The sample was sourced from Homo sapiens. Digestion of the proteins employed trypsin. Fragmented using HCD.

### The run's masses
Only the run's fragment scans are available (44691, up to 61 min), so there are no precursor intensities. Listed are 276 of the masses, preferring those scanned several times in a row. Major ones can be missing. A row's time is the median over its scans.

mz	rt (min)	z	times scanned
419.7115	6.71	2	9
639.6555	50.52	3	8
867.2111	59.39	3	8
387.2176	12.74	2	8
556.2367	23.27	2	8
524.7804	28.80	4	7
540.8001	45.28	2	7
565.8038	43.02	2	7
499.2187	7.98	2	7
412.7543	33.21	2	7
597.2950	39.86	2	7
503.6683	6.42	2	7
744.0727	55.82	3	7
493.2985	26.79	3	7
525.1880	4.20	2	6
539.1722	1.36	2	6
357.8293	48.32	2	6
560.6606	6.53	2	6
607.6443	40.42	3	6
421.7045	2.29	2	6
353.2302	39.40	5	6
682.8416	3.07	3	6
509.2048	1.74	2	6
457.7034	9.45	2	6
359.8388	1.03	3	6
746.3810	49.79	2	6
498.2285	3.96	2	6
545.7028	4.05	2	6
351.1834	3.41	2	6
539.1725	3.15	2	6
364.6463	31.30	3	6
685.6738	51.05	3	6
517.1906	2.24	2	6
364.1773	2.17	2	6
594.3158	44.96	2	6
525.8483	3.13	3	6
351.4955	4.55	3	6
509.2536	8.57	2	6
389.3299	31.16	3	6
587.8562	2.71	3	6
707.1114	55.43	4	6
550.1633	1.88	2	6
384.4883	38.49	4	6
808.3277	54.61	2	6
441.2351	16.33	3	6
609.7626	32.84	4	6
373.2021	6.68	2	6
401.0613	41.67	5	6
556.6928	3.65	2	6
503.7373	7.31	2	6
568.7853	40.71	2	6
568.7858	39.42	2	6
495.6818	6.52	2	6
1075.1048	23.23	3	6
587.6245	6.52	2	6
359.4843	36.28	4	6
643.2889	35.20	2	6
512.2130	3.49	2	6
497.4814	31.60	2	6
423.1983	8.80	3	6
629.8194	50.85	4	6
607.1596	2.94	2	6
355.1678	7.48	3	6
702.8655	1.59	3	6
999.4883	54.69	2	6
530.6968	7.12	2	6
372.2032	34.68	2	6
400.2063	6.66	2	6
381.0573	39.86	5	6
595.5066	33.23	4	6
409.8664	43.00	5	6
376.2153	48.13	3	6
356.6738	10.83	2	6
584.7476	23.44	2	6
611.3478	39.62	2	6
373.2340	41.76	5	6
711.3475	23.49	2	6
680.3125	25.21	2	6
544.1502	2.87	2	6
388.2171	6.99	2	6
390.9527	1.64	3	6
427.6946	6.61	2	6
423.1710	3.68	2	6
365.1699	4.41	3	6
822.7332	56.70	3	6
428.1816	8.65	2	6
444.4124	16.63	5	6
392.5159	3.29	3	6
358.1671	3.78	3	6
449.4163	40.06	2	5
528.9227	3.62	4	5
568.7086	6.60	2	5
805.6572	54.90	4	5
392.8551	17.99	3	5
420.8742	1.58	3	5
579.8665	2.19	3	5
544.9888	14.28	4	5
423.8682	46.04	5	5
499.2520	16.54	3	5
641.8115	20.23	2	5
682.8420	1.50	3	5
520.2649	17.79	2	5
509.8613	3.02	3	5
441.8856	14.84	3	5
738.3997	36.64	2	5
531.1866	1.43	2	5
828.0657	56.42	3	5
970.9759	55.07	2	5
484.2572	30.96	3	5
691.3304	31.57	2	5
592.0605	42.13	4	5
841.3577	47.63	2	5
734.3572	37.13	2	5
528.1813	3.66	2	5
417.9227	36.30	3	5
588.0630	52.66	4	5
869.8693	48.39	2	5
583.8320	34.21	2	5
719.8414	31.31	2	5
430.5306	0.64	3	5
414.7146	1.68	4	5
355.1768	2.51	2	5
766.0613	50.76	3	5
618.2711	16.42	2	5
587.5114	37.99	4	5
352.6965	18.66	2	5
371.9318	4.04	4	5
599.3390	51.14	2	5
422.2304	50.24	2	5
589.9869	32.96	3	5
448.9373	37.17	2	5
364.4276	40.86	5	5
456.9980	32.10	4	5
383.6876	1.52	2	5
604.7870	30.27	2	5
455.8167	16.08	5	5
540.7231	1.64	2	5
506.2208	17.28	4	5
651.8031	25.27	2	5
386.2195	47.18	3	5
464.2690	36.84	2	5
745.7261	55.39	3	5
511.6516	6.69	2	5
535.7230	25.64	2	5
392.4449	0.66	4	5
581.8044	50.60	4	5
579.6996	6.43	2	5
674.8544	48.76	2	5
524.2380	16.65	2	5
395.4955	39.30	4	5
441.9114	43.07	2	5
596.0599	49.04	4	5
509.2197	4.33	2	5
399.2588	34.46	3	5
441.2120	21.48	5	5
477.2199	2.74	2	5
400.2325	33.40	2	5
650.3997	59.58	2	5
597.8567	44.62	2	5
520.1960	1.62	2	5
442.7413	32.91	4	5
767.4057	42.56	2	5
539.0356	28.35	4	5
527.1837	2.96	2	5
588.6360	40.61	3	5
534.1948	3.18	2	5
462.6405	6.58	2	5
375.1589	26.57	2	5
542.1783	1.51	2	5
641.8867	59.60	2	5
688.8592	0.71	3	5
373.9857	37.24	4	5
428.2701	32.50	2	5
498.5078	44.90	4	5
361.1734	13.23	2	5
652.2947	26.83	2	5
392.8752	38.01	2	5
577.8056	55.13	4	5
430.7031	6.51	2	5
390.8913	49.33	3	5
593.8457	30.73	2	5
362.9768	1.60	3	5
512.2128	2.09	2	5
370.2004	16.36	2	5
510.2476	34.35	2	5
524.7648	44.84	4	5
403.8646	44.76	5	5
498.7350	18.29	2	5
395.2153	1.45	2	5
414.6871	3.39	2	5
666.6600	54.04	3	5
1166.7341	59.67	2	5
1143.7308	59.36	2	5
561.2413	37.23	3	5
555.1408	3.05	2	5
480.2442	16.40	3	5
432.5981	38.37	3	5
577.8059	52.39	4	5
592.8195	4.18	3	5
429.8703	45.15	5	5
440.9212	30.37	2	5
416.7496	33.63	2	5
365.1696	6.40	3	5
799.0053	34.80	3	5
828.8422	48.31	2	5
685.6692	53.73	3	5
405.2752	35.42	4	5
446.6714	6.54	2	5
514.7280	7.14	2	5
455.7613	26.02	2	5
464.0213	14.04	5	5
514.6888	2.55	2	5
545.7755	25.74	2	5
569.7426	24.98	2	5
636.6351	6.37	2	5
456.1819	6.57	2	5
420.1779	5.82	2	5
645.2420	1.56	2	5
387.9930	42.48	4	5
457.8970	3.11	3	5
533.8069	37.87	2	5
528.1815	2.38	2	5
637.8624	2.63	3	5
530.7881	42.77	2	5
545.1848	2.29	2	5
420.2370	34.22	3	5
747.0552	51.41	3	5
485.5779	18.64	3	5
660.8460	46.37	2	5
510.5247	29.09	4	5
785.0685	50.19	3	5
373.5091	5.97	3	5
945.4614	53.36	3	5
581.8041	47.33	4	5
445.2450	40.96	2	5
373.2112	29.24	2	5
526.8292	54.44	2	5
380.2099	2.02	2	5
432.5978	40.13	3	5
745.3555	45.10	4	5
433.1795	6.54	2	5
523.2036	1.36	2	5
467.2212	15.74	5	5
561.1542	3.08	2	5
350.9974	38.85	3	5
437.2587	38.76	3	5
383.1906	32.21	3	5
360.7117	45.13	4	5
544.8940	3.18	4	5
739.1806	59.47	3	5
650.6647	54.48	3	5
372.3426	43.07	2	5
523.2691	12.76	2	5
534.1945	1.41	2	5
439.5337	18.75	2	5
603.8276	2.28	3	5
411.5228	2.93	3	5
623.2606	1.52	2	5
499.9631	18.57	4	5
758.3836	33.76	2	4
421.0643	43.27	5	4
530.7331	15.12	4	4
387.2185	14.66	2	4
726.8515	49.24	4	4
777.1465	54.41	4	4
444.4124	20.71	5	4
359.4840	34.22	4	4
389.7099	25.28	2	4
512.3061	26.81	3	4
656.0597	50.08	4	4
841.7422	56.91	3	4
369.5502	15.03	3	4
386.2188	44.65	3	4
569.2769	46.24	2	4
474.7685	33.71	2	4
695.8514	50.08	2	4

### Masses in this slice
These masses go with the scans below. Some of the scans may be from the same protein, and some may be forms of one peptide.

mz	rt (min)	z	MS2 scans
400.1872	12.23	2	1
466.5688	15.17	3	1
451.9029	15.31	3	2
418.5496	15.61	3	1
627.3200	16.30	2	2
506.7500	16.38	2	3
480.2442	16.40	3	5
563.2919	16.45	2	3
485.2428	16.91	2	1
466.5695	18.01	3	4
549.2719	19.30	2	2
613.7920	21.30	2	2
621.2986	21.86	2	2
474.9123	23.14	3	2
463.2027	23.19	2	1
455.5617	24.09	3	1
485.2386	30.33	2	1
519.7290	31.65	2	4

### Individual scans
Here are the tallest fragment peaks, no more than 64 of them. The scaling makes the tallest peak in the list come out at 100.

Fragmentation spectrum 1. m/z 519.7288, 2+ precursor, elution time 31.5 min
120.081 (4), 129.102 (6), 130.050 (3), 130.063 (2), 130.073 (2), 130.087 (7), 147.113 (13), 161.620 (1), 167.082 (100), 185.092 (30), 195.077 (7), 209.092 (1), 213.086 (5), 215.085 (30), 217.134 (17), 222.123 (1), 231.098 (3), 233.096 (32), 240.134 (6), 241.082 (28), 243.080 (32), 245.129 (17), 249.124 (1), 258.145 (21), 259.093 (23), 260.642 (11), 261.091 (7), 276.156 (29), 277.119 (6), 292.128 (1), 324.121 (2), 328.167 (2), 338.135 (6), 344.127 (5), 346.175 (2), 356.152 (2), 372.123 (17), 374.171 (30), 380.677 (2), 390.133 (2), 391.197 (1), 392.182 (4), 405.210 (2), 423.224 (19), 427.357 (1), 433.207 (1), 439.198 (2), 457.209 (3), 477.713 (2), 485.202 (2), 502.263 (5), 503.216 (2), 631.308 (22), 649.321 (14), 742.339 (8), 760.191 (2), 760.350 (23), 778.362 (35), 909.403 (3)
Assignment: EMEEPFEK (very high)
Protein: Adenylosuccinate lyase (ADSL, P30566)
Peak identities:
- y1+, 147.113
- y2+, 276.156
- y3+, 423.224
- y4++, 260.642
- y5+, 649.321
- y6+, 778.362
- y7+, 909.403
- b2+, 261.091
- b3+, 390.133
- y1-H2O+, 129.102
- y1-NH3+, 130.087
- y2-H2O+, 258.145
- y3-H2O+, 405.210
- y4-H2O+, 502.263
- y5-H2O+, 631.308
- y6-H2O+, 760.350
- y6-H2O++, 380.677
- b2-H2O+, 243.080
- b3-H2O+, 372.123
- a2+, 233.096
- internal-PF-CO, 217.134
- internal-EE-CO, 231.098
- internal-EE-H2O, 241.082
- internal-PF, 245.129
- internal-FE-CO, 249.124
- internal-EE, 259.093
- internal-FE, 277.119
- internal-EPF, 374.171
- internal-EEPF, 503.216
- imm F, 120.081

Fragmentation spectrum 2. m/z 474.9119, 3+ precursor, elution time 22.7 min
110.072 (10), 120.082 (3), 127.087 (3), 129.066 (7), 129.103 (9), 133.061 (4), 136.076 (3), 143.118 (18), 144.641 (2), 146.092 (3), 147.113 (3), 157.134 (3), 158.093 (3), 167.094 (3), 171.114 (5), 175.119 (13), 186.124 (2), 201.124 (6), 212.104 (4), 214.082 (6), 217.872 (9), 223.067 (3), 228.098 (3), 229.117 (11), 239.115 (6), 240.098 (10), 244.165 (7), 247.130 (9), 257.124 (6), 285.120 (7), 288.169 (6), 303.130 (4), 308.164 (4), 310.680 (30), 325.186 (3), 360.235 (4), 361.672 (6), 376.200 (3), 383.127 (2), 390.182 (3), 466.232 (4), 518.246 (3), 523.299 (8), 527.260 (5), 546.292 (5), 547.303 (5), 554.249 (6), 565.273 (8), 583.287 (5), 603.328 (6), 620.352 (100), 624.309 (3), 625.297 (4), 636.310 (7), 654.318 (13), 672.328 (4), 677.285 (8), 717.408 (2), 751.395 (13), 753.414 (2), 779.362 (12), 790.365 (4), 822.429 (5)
Assignment: QQIGSSAMPYK(cam)R (high)
Protein: Adenylosuccinate lyase (ADSL, P30566)
Peak identities:
- y1+, 175.119
- y2+, 360.235
- y3+, 523.299
- y4+, 620.352
- y4++, 310.680
- y5+, 751.395
- y5++, 376.200
- y6+, 822.429
- y9++, 527.260
- b2+, 257.124
- b7+, 672.328
- y1-NH3+, 158.093
- y4-NH3+, 603.328
- b2-H2O+, 239.115
- b2-NH3+, 240.098
- b6-H2O+, 583.287
- b7-H2O+, 654.318
- internal-IG-CO, 143.118
- internal-IG, 171.114
- internal-GSSA, 303.130
- imm Y, 136.076

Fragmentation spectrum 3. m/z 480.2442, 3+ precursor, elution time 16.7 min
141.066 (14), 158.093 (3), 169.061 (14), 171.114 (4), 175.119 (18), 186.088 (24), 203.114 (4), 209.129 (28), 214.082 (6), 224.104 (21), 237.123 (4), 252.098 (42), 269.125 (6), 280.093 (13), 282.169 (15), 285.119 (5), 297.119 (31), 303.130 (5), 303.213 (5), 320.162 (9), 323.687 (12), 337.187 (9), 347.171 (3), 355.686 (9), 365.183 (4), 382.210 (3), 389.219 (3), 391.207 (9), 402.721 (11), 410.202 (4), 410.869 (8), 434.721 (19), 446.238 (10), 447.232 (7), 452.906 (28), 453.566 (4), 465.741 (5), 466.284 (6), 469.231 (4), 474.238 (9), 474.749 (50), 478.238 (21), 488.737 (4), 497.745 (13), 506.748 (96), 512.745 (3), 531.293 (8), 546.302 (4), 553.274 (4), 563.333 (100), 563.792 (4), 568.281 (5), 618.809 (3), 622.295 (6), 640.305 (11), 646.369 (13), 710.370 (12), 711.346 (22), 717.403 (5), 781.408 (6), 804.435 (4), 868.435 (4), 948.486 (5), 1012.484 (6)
Assignment: (cam)-QQIGSSAM(ox)PYKR (high)
Protein: Adenylosuccinate lyase (ADSL, P30566)
Peak identities:
- y1+, 175.119
- y2+, 303.213
- y3+, 466.284
- y4+, 563.333
- y4++, 282.169
- y5+, 710.370
- y5++, 355.686
- y6+, 781.408
- y6++, 391.207
- y7+, 868.435
- y7++, 434.721
- y8++, 478.238
- y9+, 1012.484
- y9++, 506.748
- b1+, 186.088
- y4-NH3+, 546.302
- y5-CH4SO+, 646.369
- y5-CH4SO++, 323.687
- y5-NH3++, 347.171
- y6-CH4SO+, 717.403
- y7-CH4SO+, 804.435
- y7-CH4SO++, 402.721
- y8-CH4SO++, 446.238
- y8-H2O++, 469.231
- y9-CH4SO+, 948.486
- y9-CH4SO++, 474.749
- y9-H2O++, 497.745
- y11-NH3++, 618.809
- b2-NH3+, 297.119
- b3-NH3+, 410.202
- b5-H2O+, 553.274
- b6-H2O+, 640.305
- b7-H2O+, 711.346
- a1+, 158.093
- prec-H2O+++, 474.238
- internal-IG, 171.114
- internal-GSSA, 303.130
- internal-PYK, 389.219

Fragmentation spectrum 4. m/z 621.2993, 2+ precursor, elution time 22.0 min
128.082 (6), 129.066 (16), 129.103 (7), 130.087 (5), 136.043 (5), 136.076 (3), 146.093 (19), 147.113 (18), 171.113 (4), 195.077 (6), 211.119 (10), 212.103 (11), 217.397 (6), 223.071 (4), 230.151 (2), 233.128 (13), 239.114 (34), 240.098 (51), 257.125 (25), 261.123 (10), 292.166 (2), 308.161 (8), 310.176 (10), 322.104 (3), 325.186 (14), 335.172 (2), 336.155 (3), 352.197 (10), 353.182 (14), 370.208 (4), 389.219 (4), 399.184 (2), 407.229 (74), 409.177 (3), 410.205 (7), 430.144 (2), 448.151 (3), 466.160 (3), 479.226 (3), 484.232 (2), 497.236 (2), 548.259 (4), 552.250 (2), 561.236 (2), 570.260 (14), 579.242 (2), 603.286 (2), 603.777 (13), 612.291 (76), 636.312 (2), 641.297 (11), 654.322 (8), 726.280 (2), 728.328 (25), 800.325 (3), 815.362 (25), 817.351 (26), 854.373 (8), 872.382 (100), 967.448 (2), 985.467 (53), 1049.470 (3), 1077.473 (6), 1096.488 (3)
Compared with scan 2, this peptide measures about 181.13 Da lighter. Shared peaks include scan 2's b2+. Moved by the same mass: that scan's y5+ to 570.260 (y4+ here), y6+ to 641.297 (y5+ here).
Assignment: QQIGSSAM(diox)PYK (high)
Protein: Adenylosuccinate lyase (ADSL, P30566)
Peak identities:
- y1+, 147.113
- y2+, 310.176
- y3+, 407.229
- y4+, 570.260
- y5+, 641.297
- y6+, 728.328
- y7+, 815.362
- y8+, 872.382
- y9+, 985.467
- b2+, 257.125
- b3+, 370.208
- y1-H2O+, 129.103
- y1-NH3+, 130.087
- y2-H2O+, 292.166
- y3-H2O+, 389.219
- y4-H2O+, 552.250
- y8-H2O+, 854.373
- y9-H2O+, 967.448
- y9-H2O++, 484.232
- y10-H2O++, 548.259
- b2-H2O+, 239.114
- b2-NH3+, 240.098
- b3-H2O+, 352.197
- b3-NH3+, 353.182
- b4-NH3+, 410.205
- b5-NH3+, 497.236
- b7-H2O+, 654.322
- b8-H2O+, 817.351
- b10-H2O+, 1077.473
- prec-H2O++, 612.291
- internal-IG, 171.113
- internal-PY-CO, 233.128
- internal-PY, 261.123
- imm Y, 136.076

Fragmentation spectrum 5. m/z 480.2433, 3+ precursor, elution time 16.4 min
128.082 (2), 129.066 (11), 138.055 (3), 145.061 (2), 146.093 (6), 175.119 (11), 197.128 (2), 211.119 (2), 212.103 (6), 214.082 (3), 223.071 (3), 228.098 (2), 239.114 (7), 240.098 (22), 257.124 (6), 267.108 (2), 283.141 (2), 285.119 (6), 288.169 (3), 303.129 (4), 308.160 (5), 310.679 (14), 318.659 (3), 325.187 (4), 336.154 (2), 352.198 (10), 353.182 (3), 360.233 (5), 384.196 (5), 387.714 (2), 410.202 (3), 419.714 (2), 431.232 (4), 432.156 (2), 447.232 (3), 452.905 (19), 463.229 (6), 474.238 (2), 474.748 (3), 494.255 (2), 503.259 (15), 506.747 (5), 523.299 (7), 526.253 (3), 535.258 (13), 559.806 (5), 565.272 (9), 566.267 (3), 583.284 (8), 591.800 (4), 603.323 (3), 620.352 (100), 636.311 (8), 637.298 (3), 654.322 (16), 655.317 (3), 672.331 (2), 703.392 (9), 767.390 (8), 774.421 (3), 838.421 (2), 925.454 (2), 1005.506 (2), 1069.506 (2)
Against scan 2, this peptide measures about 15.99 Da heavier. The peaks in common include that scan's b2+, b7+, y1+, y2+, y3+, y4+ and y4++. Moved by the same mass, divided by the ion's charge: that scan's y5+ to 767.390, y5++ to 384.196, y6+ to 838.421, y9++ to 535.258.
Assignment: QQIGSSAM(ox)PYK(cam)R (high)
Protein: Adenylosuccinate lyase (ADSL, P30566)
Peak identities:
- y1+, 175.119
- y2+, 360.233
- y3+, 523.299
- y4+, 620.352
- y4++, 310.679
- y5+, 767.390
- y5++, 384.196
- y6+, 838.421
- y6++, 419.714
- y7+, 925.454
- y7++, 463.229
- y8++, 506.747
- y9+, 1069.506
- y9++, 535.258
- y10++, 591.800
- b2+, 257.124
- b7+, 672.331
- y4-NH3+, 603.323
- y5-CH4SO+, 703.392
- y6-CH4SO+, 774.421
- y6-CH4SO++, 387.714
- y7-CH4SO++, 431.232
- y8-CH4SO++, 474.748
- y9-CH4SO+, 1005.506
- y9-CH4SO++, 503.259
- y9-H2O++, 526.253
- b2-H2O+, 239.114
- b2-NH3+, 240.098
- b3-H2O+, 352.198
- b3-NH3+, 353.182
- b4-NH3+, 410.202
- b6-H2O+, 583.284
- b7-H2O+, 654.322
- prec-H2O+++, 474.238
- internal-GS, 145.061
- internal-GSSA, 303.129

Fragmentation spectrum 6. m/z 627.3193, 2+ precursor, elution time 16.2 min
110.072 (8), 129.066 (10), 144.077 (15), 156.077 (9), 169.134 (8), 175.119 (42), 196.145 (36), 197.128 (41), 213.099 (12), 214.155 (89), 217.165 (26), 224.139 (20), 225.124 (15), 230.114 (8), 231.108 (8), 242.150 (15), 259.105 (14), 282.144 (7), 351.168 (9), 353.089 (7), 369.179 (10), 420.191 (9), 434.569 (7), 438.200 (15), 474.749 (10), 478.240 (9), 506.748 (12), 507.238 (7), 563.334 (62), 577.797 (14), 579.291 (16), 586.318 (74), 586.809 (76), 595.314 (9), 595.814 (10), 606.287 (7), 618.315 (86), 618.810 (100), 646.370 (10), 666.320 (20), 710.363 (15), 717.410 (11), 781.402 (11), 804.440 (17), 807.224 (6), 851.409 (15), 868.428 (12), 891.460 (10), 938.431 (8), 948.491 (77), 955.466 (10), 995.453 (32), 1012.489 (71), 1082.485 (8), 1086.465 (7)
Compared with scan 3, this peptide measures about 185.09 Da lighter. The peaks in common include that scan's y1+, y4+, y5+, y6+, y7+, y8++, y9+ and y9++.
Assignment: QIGSSAM(ox)PYKR (very high)
Protein: Adenylosuccinate lyase (ADSL, P30566)
Peak identities:
- y1+, 175.119
- y4+, 563.334
- y5+, 710.363
- y6+, 781.402
- y7+, 868.428
- y8+, 955.466
- y8++, 478.240
- y9+, 1012.489
- y9++, 506.748
- b2+, 242.150
- y5-CH4SO+, 646.370
- y7-CH4SO+, 804.440
- y7-NH3+, 851.409
- y9-CH4SO+, 948.491
- y9-NH3+, 995.453
- y9-CH4SO++, 474.749
- b2-H2O+, 224.139
- b2-NH3+, 225.124
- b3-NH3+, 282.144
- b4-NH3+, 369.179
- a2+, 214.155
- prec-H2O++, 618.315
- prec-NH3++, 618.810

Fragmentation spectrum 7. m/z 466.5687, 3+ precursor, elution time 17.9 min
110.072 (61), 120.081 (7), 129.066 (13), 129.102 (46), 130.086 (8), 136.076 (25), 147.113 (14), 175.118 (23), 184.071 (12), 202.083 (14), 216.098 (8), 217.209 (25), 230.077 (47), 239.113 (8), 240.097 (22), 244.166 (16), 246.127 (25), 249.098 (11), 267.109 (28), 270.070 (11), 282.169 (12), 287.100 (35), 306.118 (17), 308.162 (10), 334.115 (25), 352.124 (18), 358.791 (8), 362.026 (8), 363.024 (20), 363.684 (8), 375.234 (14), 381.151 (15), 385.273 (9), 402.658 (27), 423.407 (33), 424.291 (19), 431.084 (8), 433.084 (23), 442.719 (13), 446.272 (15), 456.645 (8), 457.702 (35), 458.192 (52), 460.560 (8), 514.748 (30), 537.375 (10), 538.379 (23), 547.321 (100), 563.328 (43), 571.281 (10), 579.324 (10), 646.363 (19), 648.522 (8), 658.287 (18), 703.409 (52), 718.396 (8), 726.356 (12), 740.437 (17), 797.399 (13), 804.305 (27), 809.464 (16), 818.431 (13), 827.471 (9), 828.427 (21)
Compared with scan 2, the neutral mass is about 25.03 Da lighter. Recurring here: scan 2's y1+. Moved by the same mass, divided by the ion's charge: scan 2's y5+ to 726.356, y5++ to 363.684, y6+ to 797.399, y9++ to 514.748.
Assignment: QQIGSSAM(diox)PYKR (high)
Protein: Adenylosuccinate lyase (ADSL, P30566)
Peak identities:
- y1+, 175.118
- y4+, 563.328
- y4++, 282.169
- y5+, 726.356
- y5++, 363.684
- y6+, 797.399
- y7++, 442.719
- y9++, 514.748
- y10++, 571.281
- b2-H2O+, 239.113
- b2-NH3+, 240.097
- prec-H2O+++, 460.560
- imm Y, 136.076

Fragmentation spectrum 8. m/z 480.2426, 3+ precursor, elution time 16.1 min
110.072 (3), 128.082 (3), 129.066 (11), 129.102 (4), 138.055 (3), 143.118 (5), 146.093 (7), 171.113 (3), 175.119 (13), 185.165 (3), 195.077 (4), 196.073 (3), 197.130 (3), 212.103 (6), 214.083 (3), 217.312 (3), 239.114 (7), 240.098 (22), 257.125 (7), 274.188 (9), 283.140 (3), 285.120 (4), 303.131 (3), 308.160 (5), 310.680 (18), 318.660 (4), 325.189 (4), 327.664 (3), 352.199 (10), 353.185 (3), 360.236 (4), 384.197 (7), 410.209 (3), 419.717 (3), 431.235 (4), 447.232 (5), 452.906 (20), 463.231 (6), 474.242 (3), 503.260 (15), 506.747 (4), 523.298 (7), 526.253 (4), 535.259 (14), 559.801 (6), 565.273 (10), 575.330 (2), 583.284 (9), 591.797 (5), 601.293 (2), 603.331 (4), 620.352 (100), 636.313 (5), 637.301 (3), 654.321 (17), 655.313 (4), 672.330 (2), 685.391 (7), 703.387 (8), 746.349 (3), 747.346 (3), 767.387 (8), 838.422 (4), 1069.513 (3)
Same precursor as scan 5 and at about the same time. Shared peaks include that scan's y5++, y6+, y6++, y7++, y8++, y9+, y9++ and y10++.
Assignment: QQIGSSAM(ox)PYK(cam)R (high)
Protein: Adenylosuccinate lyase (ADSL, P30566)
Peak identities:
- y1+, 175.119
- y2+, 360.236
- y3+, 523.298
- y4+, 620.352
- y4++, 310.680
- y5+, 767.387
- y5++, 384.197
- y6+, 838.422
- y6++, 419.717
- y7++, 463.231
- y8++, 506.747
- y9+, 1069.513
- y9++, 535.259
- y10++, 591.797
- b2+, 257.125
- b6+, 601.293
- b7+, 672.330
- y4-NH3+, 603.331
- y5-CH4SO+, 703.387
- y7-CH4SO++, 431.235
- y9-CH4SO++, 503.260
- y9-H2O++, 526.253
- y10-CH4SO++, 559.801
- b2-H2O+, 239.114
- b2-NH3+, 240.098
- b3-H2O+, 352.199
- b3-NH3+, 353.185
- b6-H2O+, 583.284
- b7-H2O+, 654.321
- prec-H2O+++, 474.242
- internal-IG-CO, 143.118
- internal-IG, 171.113
- internal-GSSA, 303.131

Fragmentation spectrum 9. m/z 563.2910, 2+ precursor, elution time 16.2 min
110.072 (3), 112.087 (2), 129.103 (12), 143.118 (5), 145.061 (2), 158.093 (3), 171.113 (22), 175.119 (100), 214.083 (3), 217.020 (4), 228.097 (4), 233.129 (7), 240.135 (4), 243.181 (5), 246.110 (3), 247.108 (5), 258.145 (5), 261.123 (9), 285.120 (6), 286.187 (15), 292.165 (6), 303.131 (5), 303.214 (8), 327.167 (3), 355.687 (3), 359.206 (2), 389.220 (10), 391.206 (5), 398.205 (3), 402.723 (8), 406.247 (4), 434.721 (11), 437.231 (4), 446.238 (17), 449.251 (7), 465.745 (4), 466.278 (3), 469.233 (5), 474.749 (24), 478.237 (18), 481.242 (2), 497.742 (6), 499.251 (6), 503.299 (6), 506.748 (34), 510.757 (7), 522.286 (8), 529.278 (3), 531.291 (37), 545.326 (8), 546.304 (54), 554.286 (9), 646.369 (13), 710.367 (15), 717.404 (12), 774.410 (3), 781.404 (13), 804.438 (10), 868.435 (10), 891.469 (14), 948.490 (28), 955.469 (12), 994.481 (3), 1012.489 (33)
Relative to scan 6, the neutral mass is about 128.06 Da lighter. Shared peaks include that scan's y1+, y5+, y6+, y7+, y8+, y8++, y9+ and y9++.
Assignment: IGSSAM(ox)PYKR (very high)
Protein: Adenylosuccinate lyase (ADSL, P30566)
Peak identities:
- y1+, 175.119
- y2+, 303.214
- y3+, 466.278
- y5+, 710.367
- y5++, 355.687
- y6+, 781.404
- y6++, 391.206
- y7+, 868.435
- y7++, 434.721
- y8+, 955.469
- y8++, 478.237
- y9+, 1012.489
- y9++, 506.748
- b2+, 171.113
- b3+, 258.145
- y1-NH3+, 158.093
- y2-NH3+, 286.187
- y3-NH3+, 449.251
- y4-NH3+, 546.304
- y5-CH4SO+, 646.369
- y6-CH4SO+, 717.404
- y6-CH4SO++, 359.206
- y7-CH4SO+, 804.438
- y7-CH4SO++, 402.723
- y8-CH4SO+, 891.469
- y8-CH4SO++, 446.238
- y8-H2O++, 469.233
- y9-CH4SO+, 948.490
- y9-H2O+, 994.481
- y9-CH4SO++, 474.749
- y9-H2O++, 497.742
- b3-H2O+, 240.135
- b4-H2O+, 327.167
- b5-H2O+, 398.205
- b6-CH4SO+, 499.251
- a2+, 143.118
- prec-CH4SO++, 531.291
- prec-H2O++, 554.286
- internal-GS, 145.061
- internal-SSA-H2O, 228.097
- internal-PY-CO, 233.129
- internal-SSA, 246.110
- internal-PY, 261.123
- internal-YK, 292.165
- internal-GSSA, 303.131
- internal-PYK, 389.220
- imm R-NH3, 112.087

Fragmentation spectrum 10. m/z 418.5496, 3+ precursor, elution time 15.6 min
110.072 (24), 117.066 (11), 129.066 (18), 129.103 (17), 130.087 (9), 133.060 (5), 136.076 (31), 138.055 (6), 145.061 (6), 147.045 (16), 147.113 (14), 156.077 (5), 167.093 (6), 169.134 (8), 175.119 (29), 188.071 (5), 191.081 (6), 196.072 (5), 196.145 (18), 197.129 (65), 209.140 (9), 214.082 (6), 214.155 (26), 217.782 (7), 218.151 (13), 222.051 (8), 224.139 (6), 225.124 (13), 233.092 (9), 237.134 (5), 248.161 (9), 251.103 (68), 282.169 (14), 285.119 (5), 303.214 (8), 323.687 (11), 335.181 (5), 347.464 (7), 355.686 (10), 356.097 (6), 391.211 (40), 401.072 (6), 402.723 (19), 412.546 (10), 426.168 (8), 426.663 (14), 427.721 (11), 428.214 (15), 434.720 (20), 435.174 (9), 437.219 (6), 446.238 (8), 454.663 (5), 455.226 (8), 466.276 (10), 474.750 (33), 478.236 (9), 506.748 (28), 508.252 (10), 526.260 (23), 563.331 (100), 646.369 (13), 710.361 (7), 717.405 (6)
Same neutral mass as scan 6, at another charge. Shared peaks include that scan's y1+, y4+, y5+, y8++ and y9++.
Assignment: QIGSSAM(ox)PYKR (very high)
Protein: Adenylosuccinate lyase (ADSL, P30566)
Peak identities:
- y1+, 175.119
- y2+, 303.214
- y3+, 466.276
- y4+, 563.331
- y4++, 282.169
- y5+, 710.361
- y5++, 355.686
- y7++, 434.720
- y8++, 478.236
- y9++, 506.748
- y5-CH4SO+, 646.369
- y5-CH4SO++, 323.687
- y6-CH4SO+, 717.405
- y7-CH4SO++, 402.723
- y8-CH4SO++, 446.238
- y9-CH4SO++, 474.750
- b2-H2O+, 224.139
- b2-NH3+, 225.124
- b5-H2O+, 455.226
- b6-H2O+, 526.260
- a2+, 214.155
- prec-H2O+++, 412.546
- internal-GS-CO, 117.066
- internal-GS, 145.061
- imm Y, 136.076

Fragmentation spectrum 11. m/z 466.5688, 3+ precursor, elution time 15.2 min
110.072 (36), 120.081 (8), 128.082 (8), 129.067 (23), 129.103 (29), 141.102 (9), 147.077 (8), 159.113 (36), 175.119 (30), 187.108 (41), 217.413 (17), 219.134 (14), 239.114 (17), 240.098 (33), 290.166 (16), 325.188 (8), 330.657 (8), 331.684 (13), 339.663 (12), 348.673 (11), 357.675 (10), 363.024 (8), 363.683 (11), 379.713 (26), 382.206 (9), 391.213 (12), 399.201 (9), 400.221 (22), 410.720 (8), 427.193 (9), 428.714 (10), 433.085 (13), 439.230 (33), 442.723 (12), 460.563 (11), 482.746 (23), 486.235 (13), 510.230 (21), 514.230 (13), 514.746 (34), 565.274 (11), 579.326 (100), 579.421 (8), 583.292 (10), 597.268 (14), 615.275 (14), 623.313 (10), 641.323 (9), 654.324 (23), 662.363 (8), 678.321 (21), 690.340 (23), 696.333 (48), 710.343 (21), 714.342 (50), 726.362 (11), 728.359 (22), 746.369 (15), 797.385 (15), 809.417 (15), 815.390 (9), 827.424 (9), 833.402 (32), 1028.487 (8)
Compared with scan 8, the neutral mass is about 41.02 Da lighter. The peaks in common include scan 8's y1+. Shifted by that mass, divided by the ion's charge: scan 8's y4+ to 579.326, y4++ to 290.166, y5+ to 726.362, y5++ to 363.683, y6++ to 399.201.
Assignment: QQIGSSAM(ox)P(ox)YKR (moderate)
Protein: Adenylosuccinate lyase (ADSL, P30566), if the peptide is right
Peak identities:
- y1+, 175.119
- y4+, 579.326
- y4++, 290.166
- y5+, 726.362
- y5++, 363.683
- y6++, 399.201
- y7++, 442.723
- y8++, 486.235
- y9+, 1028.487
- y9++, 514.746
- y5-CH4SO+, 662.363
- y5-CH4SO++, 331.684
- y7-CH4SO++, 410.720
- y9-CH4SO++, 482.746
- b2-H2O+, 239.114
- b2-NH3+, 240.098
- b7-H2O+, 654.324
- prec-H2O+++, 460.563

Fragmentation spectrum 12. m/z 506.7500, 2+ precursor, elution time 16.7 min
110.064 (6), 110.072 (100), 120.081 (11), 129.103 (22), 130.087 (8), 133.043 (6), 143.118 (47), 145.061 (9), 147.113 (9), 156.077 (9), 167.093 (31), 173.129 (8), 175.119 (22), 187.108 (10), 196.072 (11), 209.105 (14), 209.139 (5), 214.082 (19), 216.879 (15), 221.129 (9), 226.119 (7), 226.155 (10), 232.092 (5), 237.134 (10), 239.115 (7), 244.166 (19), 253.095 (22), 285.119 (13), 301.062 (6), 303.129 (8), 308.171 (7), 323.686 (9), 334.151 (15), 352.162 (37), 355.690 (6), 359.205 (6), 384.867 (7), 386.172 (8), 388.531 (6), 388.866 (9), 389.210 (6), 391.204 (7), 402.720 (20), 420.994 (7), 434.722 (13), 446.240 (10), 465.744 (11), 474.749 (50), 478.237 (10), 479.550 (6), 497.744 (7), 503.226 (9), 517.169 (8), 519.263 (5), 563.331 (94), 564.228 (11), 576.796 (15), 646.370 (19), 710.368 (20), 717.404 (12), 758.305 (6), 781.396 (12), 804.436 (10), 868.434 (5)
Relative to scan 9, the neutral mass is about 113.08 Da lighter. Recurring here: that scan's y1+, y5+, y5++, y6+, y6++, y7+, y7++ and y8++. Shifted by that mass: scan 9's b3+ to 145.061 (b2+ here).
Assignment: GSSAM(ox)PYKR (very high)
Protein: Adenylosuccinate lyase (ADSL, P30566)
Peak identities:
- y1+, 175.119
- y4+, 563.331
- y5+, 710.368
- y5++, 355.690
- y6+, 781.396
- y6++, 391.204
- y7+, 868.434
- y7++, 434.722
- y8++, 478.237
- b2+, 145.061
- b3+, 232.092
- b4+, 303.129
- y5-CH4SO+, 646.370
- y5-CH4SO++, 323.686
- y6-CH4SO+, 717.404
- y6-CH4SO++, 359.205
- y7-CH4SO+, 804.436
- y7-CH4SO++, 402.720
- y8-CH4SO++, 446.240
- b3-H2O+, 214.082
- b4-H2O+, 285.119
- prec-CH4SO++, 474.749
- prec-H2O++, 497.744

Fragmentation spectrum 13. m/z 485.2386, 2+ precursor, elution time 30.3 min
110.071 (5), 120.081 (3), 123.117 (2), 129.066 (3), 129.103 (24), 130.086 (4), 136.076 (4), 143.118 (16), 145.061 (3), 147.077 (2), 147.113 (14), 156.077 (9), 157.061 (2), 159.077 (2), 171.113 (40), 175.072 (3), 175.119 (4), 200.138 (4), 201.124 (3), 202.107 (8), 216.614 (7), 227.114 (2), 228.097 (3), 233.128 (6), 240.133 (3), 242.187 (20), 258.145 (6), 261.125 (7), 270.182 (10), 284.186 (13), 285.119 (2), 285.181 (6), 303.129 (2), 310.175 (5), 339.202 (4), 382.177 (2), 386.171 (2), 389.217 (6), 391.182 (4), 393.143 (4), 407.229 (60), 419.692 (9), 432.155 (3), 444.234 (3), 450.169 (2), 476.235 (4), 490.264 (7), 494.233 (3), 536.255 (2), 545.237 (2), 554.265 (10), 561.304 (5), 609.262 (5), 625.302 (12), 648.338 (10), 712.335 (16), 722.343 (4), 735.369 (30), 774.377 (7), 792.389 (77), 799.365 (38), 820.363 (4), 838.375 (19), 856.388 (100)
Against scan 9, the neutral mass is about 156.10 Da lighter. Recurring here: that scan's b2+ and b3+. Moved by the same mass: that scan's y2+ to 147.113 (y1+ here), y3+ to 310.175 (y2+ here), y5+ to 554.265 (y4+ here), y6+ to 625.302 (y5+ here), y7+ to 712.335 (y6+ here).
Assignment: IGSSAM(ox)PYK (very high)
Protein: Adenylosuccinate lyase (ADSL, P30566)
Peak identities:
- y1+, 147.113
- y2+, 310.175
- y3+, 407.229
- y4+, 554.265
- y5+, 625.302
- y6+, 712.335
- y7+, 799.365
- y8+, 856.388
- b2+, 171.113
- b3+, 258.145
- y1-H2O+, 129.103
- y1-NH3+, 130.086
- y3-H2O+, 389.217
- y4-CH4SO+, 490.264
- y4-H2O+, 536.255
- y5-CH4SO+, 561.304
- y6-CH4SO+, 648.338
- y7-CH4SO+, 735.369
- y7-H2O++, 391.182
- y8-CH4SO+, 792.389
- y8-H2O+, 838.375
- y8-H2O++, 419.692
- b3-H2O+, 240.133
- b6-H2O+, 545.237
- a2+, 143.118
- prec-H2O++, 476.235
- internal-GS, 145.061
- internal-SS-CO, 147.077
- internal-SS-H2O, 157.061
- internal-SA, 159.077
- internal-SS, 175.072
- internal-PY-CO, 233.128
- internal-PY, 261.125
- internal-GSSA, 303.129
- internal-SSAM(ox), 393.143
- imm Y, 136.076

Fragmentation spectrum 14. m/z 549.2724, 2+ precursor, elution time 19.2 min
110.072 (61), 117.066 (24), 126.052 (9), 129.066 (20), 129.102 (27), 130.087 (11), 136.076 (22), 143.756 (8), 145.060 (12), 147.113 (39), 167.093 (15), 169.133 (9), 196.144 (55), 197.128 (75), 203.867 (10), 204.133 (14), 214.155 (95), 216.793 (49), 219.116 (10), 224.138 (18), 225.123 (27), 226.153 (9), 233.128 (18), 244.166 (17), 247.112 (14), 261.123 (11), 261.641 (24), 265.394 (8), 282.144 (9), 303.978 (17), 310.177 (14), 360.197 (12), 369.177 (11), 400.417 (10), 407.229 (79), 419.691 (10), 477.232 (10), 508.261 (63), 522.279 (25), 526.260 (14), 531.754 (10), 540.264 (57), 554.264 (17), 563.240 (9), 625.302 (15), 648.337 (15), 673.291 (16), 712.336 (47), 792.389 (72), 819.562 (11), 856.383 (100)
Compared with scan 13, the neutral mass is about 128.07 Da heavier. Recurring here: that scan's y1+, y2+, y3+, y4+, y5+, y6+ and y8+.
Assignment: QIGSSAM(ox)PYK (very high)
Protein: Adenylosuccinate lyase (ADSL, P30566)
Peak identities:
- y1+, 147.113
- y2+, 310.177
- y3+, 407.229
- y4+, 554.264
- y5+, 625.302
- y6+, 712.336
- y8+, 856.383
- y1-H2O+, 129.102
- y1-NH3+, 130.087
- y6-CH4SO+, 648.337
- y8-CH4SO+, 792.389
- y8-H2O++, 419.691
- b2-H2O+, 224.138
- b2-NH3+, 225.123
- b3-NH3+, 282.144
- b4-NH3+, 369.177
- b6-H2O+, 526.260
- b7-H2O+, 673.291
- a2+, 214.155
- prec-H2O++, 540.264
- internal-GS-CO, 117.066
- internal-GS, 145.060
- internal-PY-CO, 233.128
- internal-PY, 261.123
- imm Y, 136.076

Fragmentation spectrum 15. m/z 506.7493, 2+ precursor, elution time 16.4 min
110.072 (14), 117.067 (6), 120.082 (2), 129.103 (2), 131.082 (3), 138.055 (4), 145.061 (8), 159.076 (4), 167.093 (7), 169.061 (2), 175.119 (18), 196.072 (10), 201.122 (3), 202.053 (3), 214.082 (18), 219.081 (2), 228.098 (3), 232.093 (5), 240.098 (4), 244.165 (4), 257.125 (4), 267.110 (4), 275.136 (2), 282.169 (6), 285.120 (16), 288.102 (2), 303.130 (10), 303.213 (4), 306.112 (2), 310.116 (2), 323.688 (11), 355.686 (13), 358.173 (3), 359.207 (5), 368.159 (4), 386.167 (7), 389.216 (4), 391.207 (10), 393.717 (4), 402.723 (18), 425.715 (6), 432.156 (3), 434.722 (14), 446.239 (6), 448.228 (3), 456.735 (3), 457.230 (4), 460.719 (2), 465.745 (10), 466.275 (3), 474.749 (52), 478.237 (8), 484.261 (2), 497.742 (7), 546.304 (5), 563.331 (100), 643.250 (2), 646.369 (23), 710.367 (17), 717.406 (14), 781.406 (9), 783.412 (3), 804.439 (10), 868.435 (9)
The same precursor as scan 12 and at about the same time. Recurring here: scan 12's y4+, y5+, y5++, y6+, y6++, y7+, y7++ and y8++.
Assignment: GSSAM(ox)PYKR (very high)
Protein: Adenylosuccinate lyase (ADSL, P30566)
Peak identities:
- y1+, 175.119
- y2+, 303.213
- y3+, 466.275
- y4+, 563.331
- y4++, 282.169
- y5+, 710.367
- y5++, 355.686
- y6+, 781.406
- y6++, 391.207
- y7+, 868.435
- y7++, 434.722
- y8++, 478.237
- b2+, 145.061
- b3+, 232.093
- b4+, 303.130
- y4-NH3+, 546.304
- y5-CH4SO+, 646.369
- y5-CH4SO++, 323.688
- y6-CH4SO+, 717.406
- y6-CH4SO++, 359.207
- y7-CH4SO+, 804.439
- y7-CH4SO++, 402.723
- y7-H2O++, 425.715
- y8-CH4SO++, 446.239
- b3-H2O+, 214.082
- b4-H2O+, 285.120
- b5-CH4SO+, 386.167
- b5-H2O+, 432.156
- a2+, 117.067
- a4+, 275.136
- prec-CH4SO++, 474.749
- prec-H2O++, 497.742
- internal-SA-CO, 131.082
- internal-SA, 159.076
- internal-AM(ox), 219.081
- internal-SAM(ox)-H2O, 288.102
- internal-SAM(ox), 306.112
- internal-PYK, 389.216

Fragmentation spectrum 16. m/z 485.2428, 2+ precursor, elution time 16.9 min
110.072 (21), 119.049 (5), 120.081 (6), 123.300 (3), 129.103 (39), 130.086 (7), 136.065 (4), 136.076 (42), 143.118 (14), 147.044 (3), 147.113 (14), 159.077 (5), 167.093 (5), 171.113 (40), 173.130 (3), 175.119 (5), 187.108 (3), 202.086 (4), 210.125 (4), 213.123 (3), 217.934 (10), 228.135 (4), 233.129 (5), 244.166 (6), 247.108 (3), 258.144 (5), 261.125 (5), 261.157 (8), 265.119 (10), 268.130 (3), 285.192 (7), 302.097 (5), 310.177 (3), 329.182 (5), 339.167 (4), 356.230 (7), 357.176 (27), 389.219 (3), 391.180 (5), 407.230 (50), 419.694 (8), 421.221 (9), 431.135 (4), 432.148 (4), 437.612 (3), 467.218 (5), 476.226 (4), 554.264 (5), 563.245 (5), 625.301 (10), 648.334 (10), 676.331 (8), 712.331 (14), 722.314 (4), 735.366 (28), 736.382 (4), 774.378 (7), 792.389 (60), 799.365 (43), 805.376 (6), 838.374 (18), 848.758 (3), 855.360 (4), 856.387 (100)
Same precursor as scan 13, but 13 min earlier. The peaks in common include that scan's y1+, y2+, y3+, y4+, y5+, y6+, y7+ and y8+.
Assignment: IGSSAM(ox)PYK (very high)
Protein: Adenylosuccinate lyase (ADSL, P30566)
Peak identities:
- y1+, 147.113
- y2+, 310.177
- y3+, 407.230
- y4+, 554.264
- y5+, 625.301
- y6+, 712.331
- y7+, 799.365
- y8+, 856.387
- b2+, 171.113
- b3+, 258.144
- b6+, 563.245
- y1-H2O+, 129.103
- y1-NH3+, 130.086
- y3-H2O+, 389.219
- y6-CH4SO+, 648.334
- y7-CH4SO+, 735.366
- y7-H2O++, 391.180
- y8-CH4SO+, 792.389
- y8-H2O+, 838.374
- y8-H2O++, 419.694
- a2+, 143.118
- internal-SA, 159.077
- internal-PY-CO, 233.129
- internal-PY, 261.125
- imm Y, 136.076

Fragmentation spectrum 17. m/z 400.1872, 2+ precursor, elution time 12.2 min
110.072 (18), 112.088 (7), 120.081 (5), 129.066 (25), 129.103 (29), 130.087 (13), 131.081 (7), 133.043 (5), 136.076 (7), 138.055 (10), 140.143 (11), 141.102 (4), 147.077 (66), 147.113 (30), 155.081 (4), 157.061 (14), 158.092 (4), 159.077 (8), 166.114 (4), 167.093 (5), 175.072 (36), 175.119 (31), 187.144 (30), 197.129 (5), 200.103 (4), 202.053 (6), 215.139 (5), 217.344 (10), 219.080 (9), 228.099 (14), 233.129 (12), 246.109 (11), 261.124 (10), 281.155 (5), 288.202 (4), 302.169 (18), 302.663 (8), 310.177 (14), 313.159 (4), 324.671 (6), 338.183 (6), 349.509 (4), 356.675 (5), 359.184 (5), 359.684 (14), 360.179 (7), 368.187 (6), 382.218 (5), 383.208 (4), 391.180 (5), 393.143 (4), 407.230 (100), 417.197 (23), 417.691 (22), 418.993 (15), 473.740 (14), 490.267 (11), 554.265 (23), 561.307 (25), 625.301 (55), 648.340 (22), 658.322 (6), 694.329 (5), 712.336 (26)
Relative to scan 13, the neutral mass is about 170.10 Da lighter. Recurring here: scan 13's y1+, y2+, y3+, y4+, y5+ and y6+.
Assignment: SSAM(ox)PYK (very high)
Protein: Adenylosuccinate lyase (ADSL, P30566)
Peak identities:
- y1+, 147.113
- y2+, 310.177
- y3+, 407.230
- y4+, 554.265
- y5+, 625.301
- y6+, 712.336
- y6++, 356.675
- b2+, 175.072
- b3+, 246.109
- b4+, 393.143
- y1-H2O+, 129.103
- y1-NH3+, 130.087
- y4-CH4SO+, 490.267
- y5-CH4SO+, 561.307
- y6-CH4SO+, 648.340
- y6-H2O+, 694.329
- y6-CH4SO++, 324.671
- b2-H2O+, 157.061
- b3-H2O+, 228.099
- a2+, 147.077
- prec-CH4SO++, 368.187
- prec-H2O++, 391.180
- internal-SA-CO, 131.081
- internal-SA, 159.077
- internal-AM(ox), 219.080
- internal-PY-CO, 233.129
- internal-PY, 261.124
- imm Y, 136.076

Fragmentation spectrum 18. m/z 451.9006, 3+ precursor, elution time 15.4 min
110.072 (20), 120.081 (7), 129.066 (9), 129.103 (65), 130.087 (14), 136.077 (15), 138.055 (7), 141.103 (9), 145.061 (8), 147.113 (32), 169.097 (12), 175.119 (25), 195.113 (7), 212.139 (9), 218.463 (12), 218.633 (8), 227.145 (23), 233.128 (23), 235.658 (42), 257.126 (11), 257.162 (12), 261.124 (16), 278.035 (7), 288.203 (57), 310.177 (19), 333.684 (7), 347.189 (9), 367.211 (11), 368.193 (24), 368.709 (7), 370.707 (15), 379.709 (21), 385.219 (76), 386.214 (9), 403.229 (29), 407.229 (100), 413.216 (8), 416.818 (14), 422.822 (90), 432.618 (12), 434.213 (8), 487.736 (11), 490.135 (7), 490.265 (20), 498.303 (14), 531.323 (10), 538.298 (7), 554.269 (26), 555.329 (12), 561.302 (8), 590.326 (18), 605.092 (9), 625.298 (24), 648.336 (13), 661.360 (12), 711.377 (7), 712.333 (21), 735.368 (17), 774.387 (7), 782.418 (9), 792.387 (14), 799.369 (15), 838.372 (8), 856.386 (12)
Relative to scan 14, this peptide measures about 256.15 Da heavier. Recurring here: that scan's y1+, y2+, y3+, y4+, y5+, y6+ and y8+.
Assignment: KQQIGSSAM(ox)PYK (very high)
Protein: Adenylosuccinate lyase (ADSL, P30566)
Peak identities:
- y1+, 147.113
- y2+, 310.177
- y3+, 407.229
- y4+, 554.269
- y5+, 625.298
- y6+, 712.333
- y7+, 799.369
- y8+, 856.386
- b2+, 257.162
- b3+, 385.219
- b4+, 498.303
- b5+, 555.329
- y1-H2O+, 129.103
- y1-NH3+, 130.087
- y4-CH4SO+, 490.265
- y5-CH4SO+, 561.302
- y6-CH4SO+, 648.336
- y7-CH4SO+, 735.368
- y8-CH4SO+, 792.387
- y8-H2O+, 838.372
- b3-H2O+, 367.211
- b3-NH3+, 368.193
- b5-NH3+, 538.298
- b7-H2O+, 711.377
- b8-H2O+, 782.418
- imm Y, 136.077

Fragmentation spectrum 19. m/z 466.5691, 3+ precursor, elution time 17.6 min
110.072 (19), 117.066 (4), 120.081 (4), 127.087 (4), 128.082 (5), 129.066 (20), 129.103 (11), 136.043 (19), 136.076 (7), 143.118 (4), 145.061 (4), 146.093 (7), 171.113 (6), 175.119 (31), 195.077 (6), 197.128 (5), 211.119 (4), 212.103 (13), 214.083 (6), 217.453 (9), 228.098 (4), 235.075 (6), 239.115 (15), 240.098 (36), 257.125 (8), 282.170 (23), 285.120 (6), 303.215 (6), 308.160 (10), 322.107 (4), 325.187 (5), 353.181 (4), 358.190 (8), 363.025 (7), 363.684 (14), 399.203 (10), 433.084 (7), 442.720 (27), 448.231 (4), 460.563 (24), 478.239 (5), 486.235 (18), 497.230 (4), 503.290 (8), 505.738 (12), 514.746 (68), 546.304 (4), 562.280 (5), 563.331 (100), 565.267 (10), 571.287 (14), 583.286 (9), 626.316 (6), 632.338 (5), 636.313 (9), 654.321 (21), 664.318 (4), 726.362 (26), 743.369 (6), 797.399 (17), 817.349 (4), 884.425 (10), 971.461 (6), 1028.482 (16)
The same precursor as scan 7 and at about the same time. Recurring here: that scan's y4+, y4++, y5+, y5++, y6+, y7++, y9++ and y10++.
Assignment: QQIGSSAM(diox)PYKR (high)
Protein: Adenylosuccinate lyase (ADSL, P30566)
Peak identities:
- y1+, 175.119
- y2+, 303.215
- y4+, 563.331
- y4++, 282.170
- y5+, 726.362
- y5++, 363.684
- y6+, 797.399
- y6++, 399.203
- y7+, 884.425
- y7++, 442.720
- y8+, 971.461
- y8++, 486.235
- y9+, 1028.482
- y9++, 514.746
- y10++, 571.287
- b2+, 257.125
- y4-NH3+, 546.304
- y9-H2O++, 505.738
- y10-H2O++, 562.280
- y11-H2O++, 626.316
- b2-H2O+, 239.115
- b2-NH3+, 240.098
- b3-NH3+, 353.181
- b6-H2O+, 583.286
- b7-H2O+, 654.321
- b8-H2O+, 817.349
- prec-H2O+++, 460.563
- internal-GS-CO, 117.066
- internal-IG-CO, 143.118
- internal-GS, 145.061
- internal-IG, 171.113
- internal-AM(diox), 235.075
- internal-SAM(diox), 322.107
- imm Y, 136.076

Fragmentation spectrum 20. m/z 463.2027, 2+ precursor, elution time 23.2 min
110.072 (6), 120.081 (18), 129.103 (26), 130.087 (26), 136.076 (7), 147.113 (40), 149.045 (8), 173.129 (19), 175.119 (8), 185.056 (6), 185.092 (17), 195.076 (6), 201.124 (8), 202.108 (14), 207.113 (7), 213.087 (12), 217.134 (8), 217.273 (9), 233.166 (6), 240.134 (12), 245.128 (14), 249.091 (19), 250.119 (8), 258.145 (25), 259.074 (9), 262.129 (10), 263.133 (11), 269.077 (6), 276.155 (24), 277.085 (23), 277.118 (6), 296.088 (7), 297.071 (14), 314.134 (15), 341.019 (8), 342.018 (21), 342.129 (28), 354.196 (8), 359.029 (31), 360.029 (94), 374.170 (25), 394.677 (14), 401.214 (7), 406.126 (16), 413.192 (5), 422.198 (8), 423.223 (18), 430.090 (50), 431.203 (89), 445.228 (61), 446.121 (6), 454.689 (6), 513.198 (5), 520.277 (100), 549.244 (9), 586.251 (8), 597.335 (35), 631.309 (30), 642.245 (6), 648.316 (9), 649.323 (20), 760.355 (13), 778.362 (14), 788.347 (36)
Against scan 1, this peptide measures about 113.05 Da lighter. Recurring here: that scan's y1+, y2+, y3+, y5+ and y6+. Shifted by that mass: that scan's b3+ to 277.085 (b2+ here).
Assignment: M(ox)EEPFEK (very high)
Protein: Adenylosuccinate lyase (ADSL, P30566)
Peak identities:
- y1+, 147.113
- y2+, 276.155
- y3+, 423.223
- y4+, 520.277
- y5+, 649.323
- y6+, 778.362
- b2+, 277.085
- b3+, 406.126
- y1-H2O+, 129.103
- y1-NH3+, 130.087
- y2-H2O+, 258.145
- y5-H2O+, 631.309
- y6-H2O+, 760.355
- b2-CH4SO+, 213.087
- b2-H2O+, 259.074
- b3-CH4SO+, 342.129
- b5-CH4SO+, 586.251
- a2+, 249.091
- prec-CH4SO++, 431.203
- prec-NH3++, 454.689
- internal-EPF, 374.170
- imm F, 120.081

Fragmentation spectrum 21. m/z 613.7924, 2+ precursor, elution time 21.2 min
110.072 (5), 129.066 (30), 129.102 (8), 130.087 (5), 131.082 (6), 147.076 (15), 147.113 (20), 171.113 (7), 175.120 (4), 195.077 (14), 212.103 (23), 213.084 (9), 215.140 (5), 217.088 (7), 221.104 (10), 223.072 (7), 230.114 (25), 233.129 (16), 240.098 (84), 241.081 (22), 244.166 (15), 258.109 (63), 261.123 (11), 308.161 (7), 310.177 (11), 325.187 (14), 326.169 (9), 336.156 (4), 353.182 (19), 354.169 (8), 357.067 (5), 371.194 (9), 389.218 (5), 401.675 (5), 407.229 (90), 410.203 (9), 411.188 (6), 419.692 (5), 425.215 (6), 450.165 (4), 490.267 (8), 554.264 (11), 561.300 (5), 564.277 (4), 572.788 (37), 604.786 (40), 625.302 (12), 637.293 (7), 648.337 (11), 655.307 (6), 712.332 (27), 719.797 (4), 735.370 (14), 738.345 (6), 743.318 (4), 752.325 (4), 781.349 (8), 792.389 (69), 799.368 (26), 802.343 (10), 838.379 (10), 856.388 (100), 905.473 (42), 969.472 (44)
Compared with scan 18, this peptide measures about 127.11 Da lighter. Shared peaks include scan 18's y1+, y2+, y3+, y4+, y5+, y6+, y7+ and y8+. Moved by the same mass: that scan's b3+ to 258.109 (b2+ here), b4+ to 371.194 (b3+ here).
Assignment: QQ(deam)IGSSAM(ox)PYK (moderate); or Q(deam)QIGSSAM(ox)PYK (very low)
Positional isomers that this scan does not fully resolve.
Protein: Adenylosuccinate lyase (ADSL, P30566)
Peak identities (best match):
- y1+, 147.113
- y2+, 310.177
- y3+, 407.229
- y4+, 554.264
- y5+, 625.302
- y6+, 712.332
- y7+, 799.368
- y8+, 856.388
- y9+, 969.472
- b2+, 258.109
- b3+, 371.194
- y1-H2O+, 129.102
- y1-NH3+, 130.087
- y3-H2O+, 389.218
- y4-CH4SO+, 490.267
- y5-CH4SO+, 561.300
- y6-CH4SO+, 648.337
- y7-CH4SO+, 735.370
- y7-H2O+, 781.349
- y8-CH4SO+, 792.389
- y8-H2O+, 838.379
- y8-H2O++, 419.692
- y9-CH4SO+, 905.473
- b2-H2O+, 240.098
- b2-NH3+, 241.081
- b3-H2O+, 353.182
- b3-NH3+, 354.169
- b4-H2O+, 410.203
- b4-NH3+, 411.188
- b7-H2O+, 655.307
- b8-H2O+, 802.343
- a2+, 230.114
- prec-H2O++, 604.786
- internal-IG, 171.113
- internal-PY-CO, 233.129
- internal-PY, 261.123

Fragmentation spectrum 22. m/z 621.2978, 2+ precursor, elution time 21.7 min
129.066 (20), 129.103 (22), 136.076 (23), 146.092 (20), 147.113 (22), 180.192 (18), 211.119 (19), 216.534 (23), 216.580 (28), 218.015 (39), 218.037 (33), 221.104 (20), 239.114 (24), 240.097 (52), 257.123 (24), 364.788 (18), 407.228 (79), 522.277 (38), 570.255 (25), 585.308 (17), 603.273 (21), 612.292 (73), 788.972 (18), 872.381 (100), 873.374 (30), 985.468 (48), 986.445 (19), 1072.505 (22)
The same precursor as scan 4 and at about the same time. Shared peaks include that scan's b2+, y1+, y3+, y4+, y8+ and y9+.
Assignment: QQIGSSAM(diox)PYK (high)
Protein: Adenylosuccinate lyase (ADSL, P30566)
Peak identities:
- y1+, 147.113
- y3+, 407.228
- y4+, 570.255
- y8+, 872.381
- y9+, 985.468
- b2+, 257.123
- y1-H2O+, 129.103
- b2-H2O+, 239.114
- b2-NH3+, 240.097
- prec-H2O++, 612.292
- imm Y, 136.076

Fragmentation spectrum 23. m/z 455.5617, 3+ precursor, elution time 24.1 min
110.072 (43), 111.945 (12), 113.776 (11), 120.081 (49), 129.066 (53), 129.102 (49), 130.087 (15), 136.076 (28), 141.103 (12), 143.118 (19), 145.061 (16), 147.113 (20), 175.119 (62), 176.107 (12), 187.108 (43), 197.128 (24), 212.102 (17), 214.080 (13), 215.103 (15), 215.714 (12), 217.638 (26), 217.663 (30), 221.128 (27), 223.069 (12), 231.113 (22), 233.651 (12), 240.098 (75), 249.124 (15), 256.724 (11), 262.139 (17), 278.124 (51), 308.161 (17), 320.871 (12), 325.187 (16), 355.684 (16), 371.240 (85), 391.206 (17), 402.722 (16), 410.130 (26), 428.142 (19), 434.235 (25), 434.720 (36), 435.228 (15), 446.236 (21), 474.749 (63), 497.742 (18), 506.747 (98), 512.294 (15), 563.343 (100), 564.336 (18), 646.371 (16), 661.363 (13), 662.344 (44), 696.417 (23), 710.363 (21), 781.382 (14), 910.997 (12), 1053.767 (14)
Against scan 3, this peptide measures about 74.05 Da lighter. The peaks in common include scan 3's y1+, y5+, y5++, y6++, y7++ and y9++.
Assignment: (pyro)-QQIGSSAM(ox)PYKR (very high)
Protein: Adenylosuccinate lyase (ADSL, P30566)
Peak identities:
- y1+, 175.119
- y5+, 710.363
- y5++, 355.684
- y6++, 391.206
- y7++, 434.720
- y9++, 506.747
- b2+, 240.098
- y7-CH4SO++, 402.722
- y9-CH4SO++, 474.749
- y9-H2O++, 497.742
- b2-NH3+, 223.069
- a2+, 212.102
- a3+, 325.187
- imm Y, 136.076

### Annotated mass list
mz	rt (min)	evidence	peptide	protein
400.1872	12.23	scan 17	SSAM(ox)PYK	ADSL
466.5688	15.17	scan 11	QQIGSSAM(ox)P(ox)YKR (uncertain)	ADSL, if the peptide is right
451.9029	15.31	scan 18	KQQIGSSAM(ox)PYK	ADSL
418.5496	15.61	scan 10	QIGSSAM(ox)PYKR	ADSL
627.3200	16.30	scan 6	QIGSSAM(ox)PYKR	ADSL
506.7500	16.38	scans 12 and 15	GSSAM(ox)PYKR	ADSL
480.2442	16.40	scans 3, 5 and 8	QQIGSSAM(ox)PYK(cam)R	ADSL
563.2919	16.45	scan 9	IGSSAM(ox)PYKR	ADSL
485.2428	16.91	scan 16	IGSSAM(ox)PYK	ADSL
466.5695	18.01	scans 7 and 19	QQIGSSAM(diox)PYKR	ADSL
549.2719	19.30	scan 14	QIGSSAM(ox)PYK	ADSL
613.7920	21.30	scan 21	QQ(deam)IGSSAM(ox)PYK (site uncertain)	ADSL
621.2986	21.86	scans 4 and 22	QQIGSSAM(diox)PYK	ADSL
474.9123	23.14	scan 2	QQIGSSAMPYK(cam)R	ADSL
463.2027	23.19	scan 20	M(ox)EEPFEK	ADSL
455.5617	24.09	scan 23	(pyro)-QQIGSSAM(ox)PYKR	ADSL
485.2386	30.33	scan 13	IGSSAM(ox)PYK	ADSL
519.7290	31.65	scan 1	EMEEPFEK	ADSL

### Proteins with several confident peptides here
- Scans 1, 2, 3, 4, 5, 6, 7, 8, 9, 10, 12, 13, 14, 15, 16, 17, 18, 19, 20, 21, 22 and 23: 11 peptides of Adenylosuccinate lyase (ADSL, P30566). These scans cover residues 277-296 of its 484 residues. Scan 11 may belong here too.